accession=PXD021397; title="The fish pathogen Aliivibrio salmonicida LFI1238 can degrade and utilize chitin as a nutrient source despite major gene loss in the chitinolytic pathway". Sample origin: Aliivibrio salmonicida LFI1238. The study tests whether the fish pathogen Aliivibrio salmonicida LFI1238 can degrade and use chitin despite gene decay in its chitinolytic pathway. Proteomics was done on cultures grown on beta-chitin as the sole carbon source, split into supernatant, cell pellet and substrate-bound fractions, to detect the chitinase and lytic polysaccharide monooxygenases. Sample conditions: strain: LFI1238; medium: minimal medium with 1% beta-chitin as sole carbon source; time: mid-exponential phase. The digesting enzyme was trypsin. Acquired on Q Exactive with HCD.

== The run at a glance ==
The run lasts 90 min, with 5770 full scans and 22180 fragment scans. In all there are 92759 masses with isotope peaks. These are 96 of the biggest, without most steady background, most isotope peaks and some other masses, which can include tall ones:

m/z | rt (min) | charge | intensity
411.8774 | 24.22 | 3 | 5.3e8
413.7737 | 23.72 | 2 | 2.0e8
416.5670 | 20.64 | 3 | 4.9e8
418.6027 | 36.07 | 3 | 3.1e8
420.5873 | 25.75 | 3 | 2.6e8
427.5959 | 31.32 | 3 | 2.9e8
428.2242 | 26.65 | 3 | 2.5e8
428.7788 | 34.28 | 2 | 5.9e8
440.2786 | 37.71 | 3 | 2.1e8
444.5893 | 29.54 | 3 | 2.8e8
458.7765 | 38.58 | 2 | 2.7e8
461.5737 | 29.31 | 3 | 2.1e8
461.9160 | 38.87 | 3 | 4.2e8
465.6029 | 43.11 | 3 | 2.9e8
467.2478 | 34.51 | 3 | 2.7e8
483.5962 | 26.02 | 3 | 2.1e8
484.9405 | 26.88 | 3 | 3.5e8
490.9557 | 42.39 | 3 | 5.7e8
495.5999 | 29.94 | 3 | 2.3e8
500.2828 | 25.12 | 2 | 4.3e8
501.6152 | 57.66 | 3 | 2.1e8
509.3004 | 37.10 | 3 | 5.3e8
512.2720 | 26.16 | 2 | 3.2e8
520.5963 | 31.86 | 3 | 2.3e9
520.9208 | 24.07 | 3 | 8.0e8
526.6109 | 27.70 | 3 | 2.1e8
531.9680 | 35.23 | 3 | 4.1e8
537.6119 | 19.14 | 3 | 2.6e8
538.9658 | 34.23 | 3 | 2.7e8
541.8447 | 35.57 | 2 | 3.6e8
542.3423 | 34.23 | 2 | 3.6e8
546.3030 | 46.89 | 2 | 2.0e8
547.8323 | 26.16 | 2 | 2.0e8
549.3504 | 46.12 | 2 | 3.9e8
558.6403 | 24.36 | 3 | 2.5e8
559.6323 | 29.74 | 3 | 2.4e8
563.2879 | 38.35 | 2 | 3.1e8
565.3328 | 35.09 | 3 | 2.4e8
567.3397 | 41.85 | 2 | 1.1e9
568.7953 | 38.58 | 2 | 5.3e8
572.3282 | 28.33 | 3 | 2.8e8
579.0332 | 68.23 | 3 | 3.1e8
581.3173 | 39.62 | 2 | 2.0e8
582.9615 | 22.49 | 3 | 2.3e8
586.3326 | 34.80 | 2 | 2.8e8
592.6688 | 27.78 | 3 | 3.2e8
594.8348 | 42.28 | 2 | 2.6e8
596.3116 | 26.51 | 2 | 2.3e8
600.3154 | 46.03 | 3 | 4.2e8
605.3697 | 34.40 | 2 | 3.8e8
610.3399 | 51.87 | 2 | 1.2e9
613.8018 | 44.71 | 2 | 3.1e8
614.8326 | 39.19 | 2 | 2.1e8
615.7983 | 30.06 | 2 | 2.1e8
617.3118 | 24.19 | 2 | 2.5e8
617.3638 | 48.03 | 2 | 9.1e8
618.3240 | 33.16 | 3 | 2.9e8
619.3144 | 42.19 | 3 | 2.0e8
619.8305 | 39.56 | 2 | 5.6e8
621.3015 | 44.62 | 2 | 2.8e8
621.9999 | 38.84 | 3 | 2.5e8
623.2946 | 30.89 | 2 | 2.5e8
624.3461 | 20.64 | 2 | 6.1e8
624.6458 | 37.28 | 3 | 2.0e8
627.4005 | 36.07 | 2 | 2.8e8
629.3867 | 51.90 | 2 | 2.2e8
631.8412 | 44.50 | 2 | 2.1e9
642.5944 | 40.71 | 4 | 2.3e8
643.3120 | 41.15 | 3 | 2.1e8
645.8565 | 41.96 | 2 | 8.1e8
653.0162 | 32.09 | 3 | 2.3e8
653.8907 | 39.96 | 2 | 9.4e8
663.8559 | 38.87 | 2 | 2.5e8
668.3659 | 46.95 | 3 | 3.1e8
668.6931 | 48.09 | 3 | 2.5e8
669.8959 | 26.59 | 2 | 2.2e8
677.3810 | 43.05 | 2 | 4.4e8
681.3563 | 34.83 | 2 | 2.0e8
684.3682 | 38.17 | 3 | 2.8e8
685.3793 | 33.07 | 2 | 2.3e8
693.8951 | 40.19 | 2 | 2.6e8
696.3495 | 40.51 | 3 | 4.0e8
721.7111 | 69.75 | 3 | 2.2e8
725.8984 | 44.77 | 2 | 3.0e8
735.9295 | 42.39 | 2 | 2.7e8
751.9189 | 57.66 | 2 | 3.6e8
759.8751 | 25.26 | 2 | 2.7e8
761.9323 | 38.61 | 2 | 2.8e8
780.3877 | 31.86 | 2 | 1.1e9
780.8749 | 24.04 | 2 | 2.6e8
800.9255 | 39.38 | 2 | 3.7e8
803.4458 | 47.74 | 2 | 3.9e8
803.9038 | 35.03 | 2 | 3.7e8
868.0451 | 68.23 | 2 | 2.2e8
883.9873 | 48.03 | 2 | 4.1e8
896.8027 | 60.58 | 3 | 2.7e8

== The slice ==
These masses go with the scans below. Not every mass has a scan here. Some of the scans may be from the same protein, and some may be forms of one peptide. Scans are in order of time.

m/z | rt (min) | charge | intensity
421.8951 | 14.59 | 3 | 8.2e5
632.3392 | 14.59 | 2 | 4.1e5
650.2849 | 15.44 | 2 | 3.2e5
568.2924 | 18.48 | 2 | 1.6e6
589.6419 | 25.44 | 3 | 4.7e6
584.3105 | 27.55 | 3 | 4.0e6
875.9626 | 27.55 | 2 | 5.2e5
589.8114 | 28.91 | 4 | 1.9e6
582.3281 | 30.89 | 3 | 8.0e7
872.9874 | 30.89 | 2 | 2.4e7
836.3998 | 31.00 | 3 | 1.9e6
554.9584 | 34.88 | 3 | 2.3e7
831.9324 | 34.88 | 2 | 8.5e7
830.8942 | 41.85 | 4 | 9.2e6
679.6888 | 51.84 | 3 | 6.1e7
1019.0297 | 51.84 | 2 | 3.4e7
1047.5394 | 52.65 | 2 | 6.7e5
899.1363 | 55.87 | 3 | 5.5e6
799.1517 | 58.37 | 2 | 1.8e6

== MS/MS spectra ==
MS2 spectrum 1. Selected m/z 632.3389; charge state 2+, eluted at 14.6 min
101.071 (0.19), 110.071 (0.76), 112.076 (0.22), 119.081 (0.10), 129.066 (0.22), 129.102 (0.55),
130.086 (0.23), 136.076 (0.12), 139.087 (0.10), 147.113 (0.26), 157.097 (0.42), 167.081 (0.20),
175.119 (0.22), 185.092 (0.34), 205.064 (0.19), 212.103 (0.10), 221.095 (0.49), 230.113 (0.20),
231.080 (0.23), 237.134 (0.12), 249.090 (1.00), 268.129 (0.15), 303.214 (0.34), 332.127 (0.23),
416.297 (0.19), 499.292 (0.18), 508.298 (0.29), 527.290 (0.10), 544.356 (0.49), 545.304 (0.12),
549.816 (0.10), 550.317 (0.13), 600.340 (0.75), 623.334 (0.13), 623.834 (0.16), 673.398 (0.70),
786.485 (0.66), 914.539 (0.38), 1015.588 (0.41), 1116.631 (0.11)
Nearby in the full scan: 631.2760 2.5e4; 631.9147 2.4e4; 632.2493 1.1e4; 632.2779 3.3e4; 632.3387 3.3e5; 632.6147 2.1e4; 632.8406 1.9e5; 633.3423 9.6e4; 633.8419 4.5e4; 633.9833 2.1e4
Best candidate: M(+15.99)TTQLEQLRK
Reliability: near certain
Protein: Transaldolase (tal, B6ERE2)
Fragment ions: 147.11 y1; 303.21 y2; 416.30 y3; 544.36 y4; 673.40 y5; 786.49 y6; 914.54 y7; 1015.59 y8; 508.30 y8^2; 1116.63 y9; 249.09 b2; 129.10 y1-H2O; 130.09 y1-NH3; 499.29 y8-H2O^2; 549.82 y9-H2O^2; 185.09 b2-CH4SO; 231.08 b2-H2O; 332.13 b3-H2O; 221.10 a2; 600.34 p-CH4SO^2; 623.33 p-H2O^2; 212.10 TQ-H2O internal; 230.11 TQ internal; 527.29 EQLR internal; 101.07 Q immonium; 550.32 y9-H2O^2 isotope; 623.83 p-H2O^2 isotope

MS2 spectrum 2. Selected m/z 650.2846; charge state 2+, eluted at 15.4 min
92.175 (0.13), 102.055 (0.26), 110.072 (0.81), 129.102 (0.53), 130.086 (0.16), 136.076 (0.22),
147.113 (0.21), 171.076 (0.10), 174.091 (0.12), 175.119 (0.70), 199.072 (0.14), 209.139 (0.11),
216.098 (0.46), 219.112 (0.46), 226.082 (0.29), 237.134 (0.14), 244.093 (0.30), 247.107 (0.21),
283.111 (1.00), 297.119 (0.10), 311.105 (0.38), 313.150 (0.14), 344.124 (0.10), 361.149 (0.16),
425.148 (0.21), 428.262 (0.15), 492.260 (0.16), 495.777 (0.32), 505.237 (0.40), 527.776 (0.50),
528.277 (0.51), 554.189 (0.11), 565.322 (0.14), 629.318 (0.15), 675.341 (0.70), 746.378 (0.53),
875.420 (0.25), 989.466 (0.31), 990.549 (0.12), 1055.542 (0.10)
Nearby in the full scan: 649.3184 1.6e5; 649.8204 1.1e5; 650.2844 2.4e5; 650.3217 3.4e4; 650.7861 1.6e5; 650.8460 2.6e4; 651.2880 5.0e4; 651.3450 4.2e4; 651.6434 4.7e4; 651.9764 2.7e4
Best candidate: M(+15.99)YNEAGITNDR
Reliability: near certain
Protein: Transaldolase (tal, B6ERE2)
Fragment ions: 175.12 y1; 505.24 y4; 675.34 y6; 746.38 y7; 875.42 y8; 989.47 y9; 311.11 b2; 425.15 b3; 554.19 b4; 247.11 b2-CH4SO; 361.15 b3-CH4SO; 283.11 a2; 216.10 TN internal; 226.08 NE-H2O internal; 244.09 NE internal; 102.06 E immonium; 136.08 Y immonium

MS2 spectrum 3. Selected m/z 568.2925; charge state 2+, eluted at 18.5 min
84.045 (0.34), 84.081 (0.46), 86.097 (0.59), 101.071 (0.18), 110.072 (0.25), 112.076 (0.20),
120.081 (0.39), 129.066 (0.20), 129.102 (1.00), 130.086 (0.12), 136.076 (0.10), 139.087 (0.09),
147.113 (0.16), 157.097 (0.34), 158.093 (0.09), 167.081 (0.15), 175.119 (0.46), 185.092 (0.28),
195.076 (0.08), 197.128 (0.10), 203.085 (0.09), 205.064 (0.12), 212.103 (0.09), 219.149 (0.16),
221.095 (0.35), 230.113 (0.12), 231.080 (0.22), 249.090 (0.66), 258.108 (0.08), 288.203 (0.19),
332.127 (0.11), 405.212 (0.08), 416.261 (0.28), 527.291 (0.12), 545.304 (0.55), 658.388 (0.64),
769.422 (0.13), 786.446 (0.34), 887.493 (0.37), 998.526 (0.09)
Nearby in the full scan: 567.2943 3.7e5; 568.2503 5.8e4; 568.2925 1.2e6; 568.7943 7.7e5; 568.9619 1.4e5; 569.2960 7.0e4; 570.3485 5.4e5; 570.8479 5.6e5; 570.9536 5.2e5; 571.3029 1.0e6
Compared with scan 1, this peptide measures about 128.09 Da lighter. Recurring here: that scan's b2. Moved by the same mass: that scan's y2 to 175.12 (y1 here), y3 to 288.20 (y2 here), y4 to 416.26 (y3 here), y5 to 545.30 (y4 here), y6 to 658.39 (y5 here).
Best candidate: M(+15.99)TTQLEQLR
Reliability: near certain
Protein: Transaldolase (tal, B6ERE2)
Fragment ions: 175.12 y1; 288.20 y2; 416.26 y3; 545.30 y4; 658.39 y5; 786.45 y6; 887.49 y7; 249.09 b2; 158.09 y1-NH3; 527.29 y4-H2O; 769.42 y6-NH3; 185.09 b2-CH4SO; 231.08 b2-H2O; 332.13 b3-H2O; 221.10 a2; 212.10 TQ-H2O internal; 230.11 TQ internal; 258.11 EQ internal; 84.05 E-H2O immonium; 86.10 L/I immonium; 101.07 Q immonium

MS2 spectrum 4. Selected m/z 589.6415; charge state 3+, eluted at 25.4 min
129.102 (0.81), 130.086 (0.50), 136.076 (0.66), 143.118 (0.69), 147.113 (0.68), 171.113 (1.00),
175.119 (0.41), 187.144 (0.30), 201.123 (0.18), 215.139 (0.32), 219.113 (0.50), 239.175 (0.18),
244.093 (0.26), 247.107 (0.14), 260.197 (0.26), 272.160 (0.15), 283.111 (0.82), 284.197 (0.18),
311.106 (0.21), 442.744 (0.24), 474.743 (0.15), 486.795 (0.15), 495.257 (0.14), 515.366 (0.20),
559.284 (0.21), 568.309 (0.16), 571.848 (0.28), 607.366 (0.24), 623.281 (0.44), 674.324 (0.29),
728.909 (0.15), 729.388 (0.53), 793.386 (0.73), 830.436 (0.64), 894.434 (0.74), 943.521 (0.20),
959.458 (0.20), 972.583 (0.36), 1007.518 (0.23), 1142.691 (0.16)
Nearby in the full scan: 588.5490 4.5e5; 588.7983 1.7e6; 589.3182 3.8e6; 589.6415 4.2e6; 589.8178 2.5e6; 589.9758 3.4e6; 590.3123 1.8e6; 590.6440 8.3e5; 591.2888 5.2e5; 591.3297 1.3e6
Relative to scan 2, the neutral mass is about 467.35 Da heavier. Shared peaks include that scan's b2. Moved by the same mass: that scan's y4 to 972.58 (y8 here), y6 to 1142.69 (y10 here).
Best candidate: M(+15.99)YNEAGITNDRILIK
Reliability: near certain
Protein: Transaldolase (tal, B6ERE2)
Fragment ions: 147.11 y1; 260.20 y2; 187.14 y3^2; 972.58 y8; 486.80 y8^2; 1142.69 y10; 571.85 y10^2; 607.37 y11^2; 728.91 y13^2; 311.11 b2; 129.10 y1-H2O; 130.09 y1-NH3; 247.11 b2-CH4SO; 283.11 a2; 568.31 p-CH4SO^3; 272.16 GIT internal; 136.08 Y immonium

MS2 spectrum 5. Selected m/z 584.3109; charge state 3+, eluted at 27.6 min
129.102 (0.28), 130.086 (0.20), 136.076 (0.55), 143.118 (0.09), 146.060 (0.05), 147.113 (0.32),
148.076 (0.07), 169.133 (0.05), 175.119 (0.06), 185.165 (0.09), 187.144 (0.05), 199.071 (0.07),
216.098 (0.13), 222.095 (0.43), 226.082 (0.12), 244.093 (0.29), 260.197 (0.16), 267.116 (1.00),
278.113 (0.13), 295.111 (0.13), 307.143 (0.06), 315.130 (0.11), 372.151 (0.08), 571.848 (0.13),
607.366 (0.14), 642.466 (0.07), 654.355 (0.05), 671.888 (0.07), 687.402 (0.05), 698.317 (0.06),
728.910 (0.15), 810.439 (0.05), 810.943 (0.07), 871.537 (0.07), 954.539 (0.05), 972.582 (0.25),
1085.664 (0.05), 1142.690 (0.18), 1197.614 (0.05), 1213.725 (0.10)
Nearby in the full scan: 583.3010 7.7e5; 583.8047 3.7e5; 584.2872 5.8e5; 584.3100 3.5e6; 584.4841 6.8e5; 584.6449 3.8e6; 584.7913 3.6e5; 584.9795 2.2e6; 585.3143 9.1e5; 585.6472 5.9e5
Against scan 4, this peptide measures about 15.99 Da lighter. Recurring here: scan 4's y1, y2, y3^2, y8, y10, y10^2, y11^2 and y13^2. Moved by the same mass: that scan's b2 to 295.11.
Best candidate: MYNEAGITNDRILIK
Reliability: near certain
Protein: Transaldolase (tal, B6ERE2)
Fragment ions: 147.11 y1; 260.20 y2; 187.14 y3^2; 642.47 y5; 871.54 y7; 972.58 y8; 1085.66 y9; 1142.69 y10; 571.85 y10^2; 1213.73 y11; 607.37 y11^2; 671.89 y12^2; 728.91 y13^2; 810.44 y14^2; 295.11 b2; 129.10 y1-H2O; 130.09 y1-NH3; 267.12 a2; 216.10 TN internal; 226.08 NE-H2O internal; 244.09 NE internal; 278.11 YN internal; 315.13 NEA internal; 372.15 NEAG internal; 136.08 Y immonium; 810.94 y14^2 isotope

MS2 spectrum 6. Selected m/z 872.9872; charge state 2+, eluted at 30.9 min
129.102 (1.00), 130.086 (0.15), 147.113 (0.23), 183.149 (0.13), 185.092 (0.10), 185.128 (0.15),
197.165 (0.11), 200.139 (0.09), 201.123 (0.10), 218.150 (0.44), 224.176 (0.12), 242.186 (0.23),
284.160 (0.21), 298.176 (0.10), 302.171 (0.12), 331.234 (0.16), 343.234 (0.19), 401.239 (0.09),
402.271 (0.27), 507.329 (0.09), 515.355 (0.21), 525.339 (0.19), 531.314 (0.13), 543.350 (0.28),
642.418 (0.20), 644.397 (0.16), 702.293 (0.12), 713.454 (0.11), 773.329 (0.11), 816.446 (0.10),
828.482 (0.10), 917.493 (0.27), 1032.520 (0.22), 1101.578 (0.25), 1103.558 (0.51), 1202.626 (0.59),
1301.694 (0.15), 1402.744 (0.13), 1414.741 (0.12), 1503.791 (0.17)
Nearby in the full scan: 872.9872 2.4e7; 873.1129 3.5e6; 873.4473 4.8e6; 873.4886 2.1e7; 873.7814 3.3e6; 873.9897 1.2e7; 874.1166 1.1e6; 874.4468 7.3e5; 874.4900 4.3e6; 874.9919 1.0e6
Best candidate: KLTTVVADTGDIEAIAK
Reliability: near certain
Protein: Transaldolase (tal, B6ERE2)
Fragment ions: 147.11 y1; 218.15 y2; 331.23 y3; 402.27 y4; 531.31 y5; 644.40 y6; 816.45 y8; 917.49 y9; 1032.52 y10; 1103.56 y11; 1202.63 y12; 1301.69 y13; 1402.74 y14; 1503.79 y15; 242.19 b2; 343.23 b3; 543.35 b5; 642.42 b6; 713.45 b7; 828.48 b8; 1101.58 b11; 1414.74 b14; 129.10 y1-H2O; 130.09 y1-NH3; 200.14 y2-H2O; 201.12 y2-NH3; 224.18 b2-H2O; 525.34 b5-H2O; 515.36 a5; 185.13 AI internal; 284.16 TTV-H2O internal; 302.17 TTV internal; 401.24 TTVV internal

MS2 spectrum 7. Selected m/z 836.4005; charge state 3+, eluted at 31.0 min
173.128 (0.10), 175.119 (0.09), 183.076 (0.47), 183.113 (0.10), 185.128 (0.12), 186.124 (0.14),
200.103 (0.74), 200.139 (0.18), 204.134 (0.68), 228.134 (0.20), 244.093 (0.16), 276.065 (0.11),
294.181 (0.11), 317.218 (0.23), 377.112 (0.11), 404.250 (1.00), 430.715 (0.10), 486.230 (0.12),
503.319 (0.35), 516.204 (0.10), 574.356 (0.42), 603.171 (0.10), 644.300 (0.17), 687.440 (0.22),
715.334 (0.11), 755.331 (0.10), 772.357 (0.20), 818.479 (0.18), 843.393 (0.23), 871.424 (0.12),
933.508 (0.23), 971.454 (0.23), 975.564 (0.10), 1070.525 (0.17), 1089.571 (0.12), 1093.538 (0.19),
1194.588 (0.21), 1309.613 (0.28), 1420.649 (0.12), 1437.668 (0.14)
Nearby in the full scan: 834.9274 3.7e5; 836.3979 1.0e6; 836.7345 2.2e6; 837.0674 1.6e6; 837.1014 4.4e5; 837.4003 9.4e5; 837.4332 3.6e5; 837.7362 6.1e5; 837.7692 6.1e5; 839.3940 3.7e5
Best candidate: AQSNDKAQQVQDTC(+57.02)DMLAVSIGK
Reliability: near certain
Protein: Transaldolase (tal, B6ERE2)
Fragment ions: 204.13 y2; 317.22 y3; 404.25 y4; 503.32 y5; 574.36 y6; 687.44 y7; 818.48 y8; 933.51 y9; 1093.54 y10; 1194.59 y11; 1309.61 y12; 1437.67 y13; 200.10 b2; 516.20 b5; 644.30 b6; 715.33 b7; 843.39 b8; 971.45 b9; 486.23 b9^2; 1070.53 b10; 186.12 y2-H2O; 1420.65 y13-NH3; 183.08 b2-NH3; 185.13 LA internal; 200.14 KA internal; 228.13 QV internal; 244.09 QD internal; 276.07 C(+57.02)D internal; 377.11 DTC(+57.02) internal

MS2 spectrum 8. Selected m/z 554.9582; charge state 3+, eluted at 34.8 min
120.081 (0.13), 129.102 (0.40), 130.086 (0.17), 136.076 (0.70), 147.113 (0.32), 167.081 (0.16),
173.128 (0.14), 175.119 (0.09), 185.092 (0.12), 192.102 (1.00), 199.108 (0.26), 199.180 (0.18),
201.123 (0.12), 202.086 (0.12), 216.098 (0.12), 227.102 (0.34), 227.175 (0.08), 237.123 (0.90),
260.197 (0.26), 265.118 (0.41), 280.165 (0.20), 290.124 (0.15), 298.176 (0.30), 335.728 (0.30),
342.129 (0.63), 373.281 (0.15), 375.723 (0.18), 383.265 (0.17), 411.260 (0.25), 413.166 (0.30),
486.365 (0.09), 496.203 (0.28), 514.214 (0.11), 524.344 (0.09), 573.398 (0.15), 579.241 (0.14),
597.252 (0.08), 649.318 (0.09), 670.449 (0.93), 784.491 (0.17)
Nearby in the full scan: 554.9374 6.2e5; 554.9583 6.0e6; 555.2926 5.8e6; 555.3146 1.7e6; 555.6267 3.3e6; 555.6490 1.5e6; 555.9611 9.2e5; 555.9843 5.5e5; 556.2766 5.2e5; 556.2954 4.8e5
Best candidate: YTPEDATTNPSLILK
Reliability: near certain
Protein: Transaldolase (tal, B6ERE2)
Fragment ions: 147.11 y1; 260.20 y2; 373.28 y3; 486.37 y4; 573.40 y5; 670.45 y6; 335.73 y6^2; 784.49 y7; 265.12 b2; 129.10 y1-H2O; 130.09 y1-NH3; 237.12 a2; 167.08 PS-H2O internal; 173.13 SL-CO internal; 185.09 PS internal; 199.11 TP internal; 199.18 LI-CO internal; 201.12 SL internal; 216.10 TN internal; 227.10 PE internal; 227.18 LI internal; 280.17 PSL-H2O internal; 298.18 PSL internal; 342.13 PED internal; 411.26 PSLI internal; 413.17 PEDA internal; 514.21 PEDAT internal; 524.34 PSLIL internal; 136.08 Y immonium

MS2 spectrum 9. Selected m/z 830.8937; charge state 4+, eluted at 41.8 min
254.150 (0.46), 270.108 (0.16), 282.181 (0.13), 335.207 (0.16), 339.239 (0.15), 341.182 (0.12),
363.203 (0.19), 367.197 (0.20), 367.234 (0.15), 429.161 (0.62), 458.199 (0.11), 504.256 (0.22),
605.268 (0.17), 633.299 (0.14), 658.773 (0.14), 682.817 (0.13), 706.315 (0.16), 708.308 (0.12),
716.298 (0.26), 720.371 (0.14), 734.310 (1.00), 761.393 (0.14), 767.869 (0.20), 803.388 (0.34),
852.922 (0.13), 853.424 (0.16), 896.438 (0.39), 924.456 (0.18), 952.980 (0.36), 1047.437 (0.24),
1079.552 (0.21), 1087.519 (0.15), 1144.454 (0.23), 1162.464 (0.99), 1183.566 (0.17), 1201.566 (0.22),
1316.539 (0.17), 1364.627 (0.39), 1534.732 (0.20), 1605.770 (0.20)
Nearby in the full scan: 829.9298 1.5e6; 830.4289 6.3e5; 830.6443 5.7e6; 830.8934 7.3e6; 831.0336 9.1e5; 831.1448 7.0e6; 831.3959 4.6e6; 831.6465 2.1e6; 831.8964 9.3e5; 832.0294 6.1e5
Best candidate: EGRDFEPSEDPGVISVAGIYNYYKEHGYK selected as M+1
Reliability: near certain
Protein: Transaldolase (tal, B6ERE2)
Fragment ions: 367.20 y3; 504.26 y4; 633.30 y5; 761.39 y6; 924.46 y7; 1087.52 y8; 1201.57 y9; 1364.63 y10; 682.82 y10^2; 1534.73 y12; 767.87 y12^2; 1605.77 y13; 803.39 y13^2; 852.92 y14^2; 896.44 y15^2; 952.98 y16^2; 1079.55 y19^2; 458.20 b4; 605.27 b5; 734.31 b6; 1047.44 b9; 1162.46 b10; 1316.54 b12; 658.77 b12^2; 708.31 b13^2; 716.30 b6-H2O; 1144.45 b10-H2O; 706.32 a6; 254.15 PGV internal; 270.11 DPG internal; 367.23 PGVI internal; 429.16 PSED internal; 853.42 y14^2 isotope

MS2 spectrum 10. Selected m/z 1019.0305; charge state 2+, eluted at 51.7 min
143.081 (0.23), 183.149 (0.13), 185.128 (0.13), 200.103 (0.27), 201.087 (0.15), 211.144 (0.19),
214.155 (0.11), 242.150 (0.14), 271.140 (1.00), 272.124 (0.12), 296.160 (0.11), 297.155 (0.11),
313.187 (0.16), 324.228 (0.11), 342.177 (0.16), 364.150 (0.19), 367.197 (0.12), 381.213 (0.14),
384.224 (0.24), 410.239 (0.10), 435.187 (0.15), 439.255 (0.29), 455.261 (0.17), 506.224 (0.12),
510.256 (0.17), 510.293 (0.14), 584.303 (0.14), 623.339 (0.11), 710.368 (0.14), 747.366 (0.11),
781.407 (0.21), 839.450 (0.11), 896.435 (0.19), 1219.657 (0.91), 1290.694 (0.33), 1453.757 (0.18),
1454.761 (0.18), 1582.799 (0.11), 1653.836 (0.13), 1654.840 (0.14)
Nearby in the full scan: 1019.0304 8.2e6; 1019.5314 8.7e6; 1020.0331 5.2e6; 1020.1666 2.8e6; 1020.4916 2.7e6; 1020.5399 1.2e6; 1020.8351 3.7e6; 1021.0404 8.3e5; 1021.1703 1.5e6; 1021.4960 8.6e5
Best candidate: AAQIAEYAPLIDASIEYAK
Reliability: near certain
Protein: Transaldolase (tal, B6ERE2)
Fragment ions: 381.21 y3; 510.26 y4; 623.34 y5; 710.37 y6; 781.41 y7; 896.44 y8; 1219.66 y11; 1290.69 y12; 1453.76 y13; 1582.80 y14; 1653.84 y15; 143.08 b2; 271.14 b3; 384.22 b4; 455.26 b5; 584.30 b6; 747.37 b7; 367.20 b4-NH3; 183.15 PL-CO internal; 185.13 IA internal; 200.10 AQ internal; 201.09 AE internal; 211.14 PL internal; 214.16 QI-CO internal; 242.15 QI internal; 313.19 AQI internal; 324.23 PLI internal; 364.15 AEY internal; 435.19 AEYA internal; 439.26 PLID internal; 510.29 PLIDA internal; 1454.76 y13 isotope; 1654.84 y15 isotope

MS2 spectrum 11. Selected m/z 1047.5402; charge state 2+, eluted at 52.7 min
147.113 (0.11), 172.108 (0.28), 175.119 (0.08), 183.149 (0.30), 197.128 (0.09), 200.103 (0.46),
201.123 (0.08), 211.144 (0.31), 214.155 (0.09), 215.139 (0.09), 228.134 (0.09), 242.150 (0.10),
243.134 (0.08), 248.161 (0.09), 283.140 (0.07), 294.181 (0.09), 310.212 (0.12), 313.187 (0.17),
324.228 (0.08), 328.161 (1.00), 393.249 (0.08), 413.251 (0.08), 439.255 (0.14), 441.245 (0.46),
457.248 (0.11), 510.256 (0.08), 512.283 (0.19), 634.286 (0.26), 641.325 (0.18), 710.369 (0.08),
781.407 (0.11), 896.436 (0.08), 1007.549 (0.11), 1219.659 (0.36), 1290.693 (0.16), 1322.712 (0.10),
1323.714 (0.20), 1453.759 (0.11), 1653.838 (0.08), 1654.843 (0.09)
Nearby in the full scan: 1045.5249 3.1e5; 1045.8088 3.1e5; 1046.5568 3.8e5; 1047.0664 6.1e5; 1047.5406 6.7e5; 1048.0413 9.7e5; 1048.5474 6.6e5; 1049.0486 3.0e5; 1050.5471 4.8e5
Against scan 10, the neutral mass is about 57.02 Da heavier. Recurring here: that scan's y4, y6, y7, y8, y11, y12, y13 and y15. Shifted by that mass: that scan's b2 to 200.10, b3 to 328.16, b4 to 441.25, b5 to 512.28, b6 to 641.33.
Best candidate: (+57.02)-AAQIAEYAPLIDASIEYAK
Reliability: likely
Protein: Transaldolase (tal, B6ERE2), if the peptide is right
Fragment ions: 147.11 y1; 510.26 y4; 710.37 y6; 781.41 y7; 896.44 y8; 1219.66 y11; 1290.69 y12; 1453.76 y13; 1653.84 y15; 200.10 b2; 328.16 b3; 441.25 b4; 512.28 b5; 641.33 b6; 201.12 y2-NH3; 172.11 a2; 413.25 a4; 183.15 PL-CO internal; 211.14 PL internal; 214.16 QI-CO internal; 215.14 IE-CO internal; 242.15 QI internal; 243.13 IE internal; 313.19 AQI internal; 324.23 PLI internal; 439.26 PLID internal; 1654.84 y15 isotope

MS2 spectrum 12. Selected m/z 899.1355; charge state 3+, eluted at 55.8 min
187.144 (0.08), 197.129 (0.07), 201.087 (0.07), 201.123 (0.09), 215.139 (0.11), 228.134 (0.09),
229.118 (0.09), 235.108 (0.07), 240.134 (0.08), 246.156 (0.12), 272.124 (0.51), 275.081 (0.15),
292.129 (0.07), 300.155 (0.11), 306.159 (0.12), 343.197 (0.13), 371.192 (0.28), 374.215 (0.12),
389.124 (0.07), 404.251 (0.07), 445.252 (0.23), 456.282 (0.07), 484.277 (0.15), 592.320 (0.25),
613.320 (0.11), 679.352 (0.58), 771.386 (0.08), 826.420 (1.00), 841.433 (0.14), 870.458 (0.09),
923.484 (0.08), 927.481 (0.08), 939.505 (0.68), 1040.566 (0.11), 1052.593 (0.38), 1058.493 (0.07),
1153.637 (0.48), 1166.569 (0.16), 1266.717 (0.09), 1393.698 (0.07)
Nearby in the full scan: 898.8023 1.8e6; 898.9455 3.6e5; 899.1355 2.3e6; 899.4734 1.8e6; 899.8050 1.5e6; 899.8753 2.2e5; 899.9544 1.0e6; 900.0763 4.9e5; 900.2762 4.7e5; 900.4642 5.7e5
Best candidate: AAEVLEKEGINC(+57.02)NLTLLFSFAQAR selected as M+1
Reliability: near certain
Protein: Transaldolase (tal, B6ERE2)
Fragment ions: 246.16 y2; 374.22 y3; 445.25 y4; 592.32 y5; 679.35 y6; 826.42 y7; 939.51 y8; 1052.59 y9; 1153.64 y10; 1266.72 y11; 272.12 b3; 371.19 b4; 484.28 b5; 613.32 b6; 870.46 b8; 927.48 b9; 1040.57 b10; 771.39 b14^2; 343.20 a4; 456.28 a5; 187.14 LT-CO internal; 197.13 LT-H2O internal; 201.09 AE internal; 201.12 EV-CO internal; 215.14 LT internal; 228.13 IN internal; 229.12 EV internal; 235.11 FS internal; 275.08 NC(+57.02) internal; 300.16 AEV internal; 389.12 NC(+57.02)N internal

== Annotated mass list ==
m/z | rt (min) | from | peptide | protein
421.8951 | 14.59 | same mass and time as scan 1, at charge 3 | M(+15.99)TTQLEQLRK | tal
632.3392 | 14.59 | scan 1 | M(+15.99)TTQLEQLRK | tal
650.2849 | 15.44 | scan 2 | M(+15.99)YNEAGITNDR | tal
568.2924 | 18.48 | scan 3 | M(+15.99)TTQLEQLR | tal
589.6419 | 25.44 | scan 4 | M(+15.99)YNEAGITNDRILIK | tal
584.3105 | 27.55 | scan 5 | MYNEAGITNDRILIK | tal
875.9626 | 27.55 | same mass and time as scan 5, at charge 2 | MYNEAGITNDRILIK | tal
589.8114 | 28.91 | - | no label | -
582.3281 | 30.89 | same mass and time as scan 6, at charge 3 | KLTTVVADTGDIEAIAK | tal
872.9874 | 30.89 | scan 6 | KLTTVVADTGDIEAIAK | tal
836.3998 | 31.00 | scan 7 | AQSNDKAQQVQDTC(+57.02)DMLAVSIGK | tal
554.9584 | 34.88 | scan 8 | YTPEDATTNPSLILK | tal
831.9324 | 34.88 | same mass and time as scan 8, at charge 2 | YTPEDATTNPSLILK | tal
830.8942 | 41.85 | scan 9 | EGRDFEPSEDPGVISVAGIYNYYKEHGYK selected as M+1 | tal
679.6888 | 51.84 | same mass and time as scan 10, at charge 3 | AAQIAEYAPLIDASIEYAK | tal
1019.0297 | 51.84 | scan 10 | AAQIAEYAPLIDASIEYAK | tal
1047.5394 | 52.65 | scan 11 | (+57.02)-AAQIAEYAPLIDASIEYAK (uncertain) | tal, if the peptide is right
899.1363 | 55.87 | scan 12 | AAEVLEKEGINC(+57.02)NLTLLFSFAQAR selected as M+1 | tal
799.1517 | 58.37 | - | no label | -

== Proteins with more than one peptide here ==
- Scans 1, 2, 3, 4, 5, 6, 7, 8, 9, 10 and 12: 10 peptides of Transaldolase (tal, B6ERE2). These scans cover residues 1-83, 118-132, 142-165 and 190-218 of its 316 residues. Scan 11 may belong here too.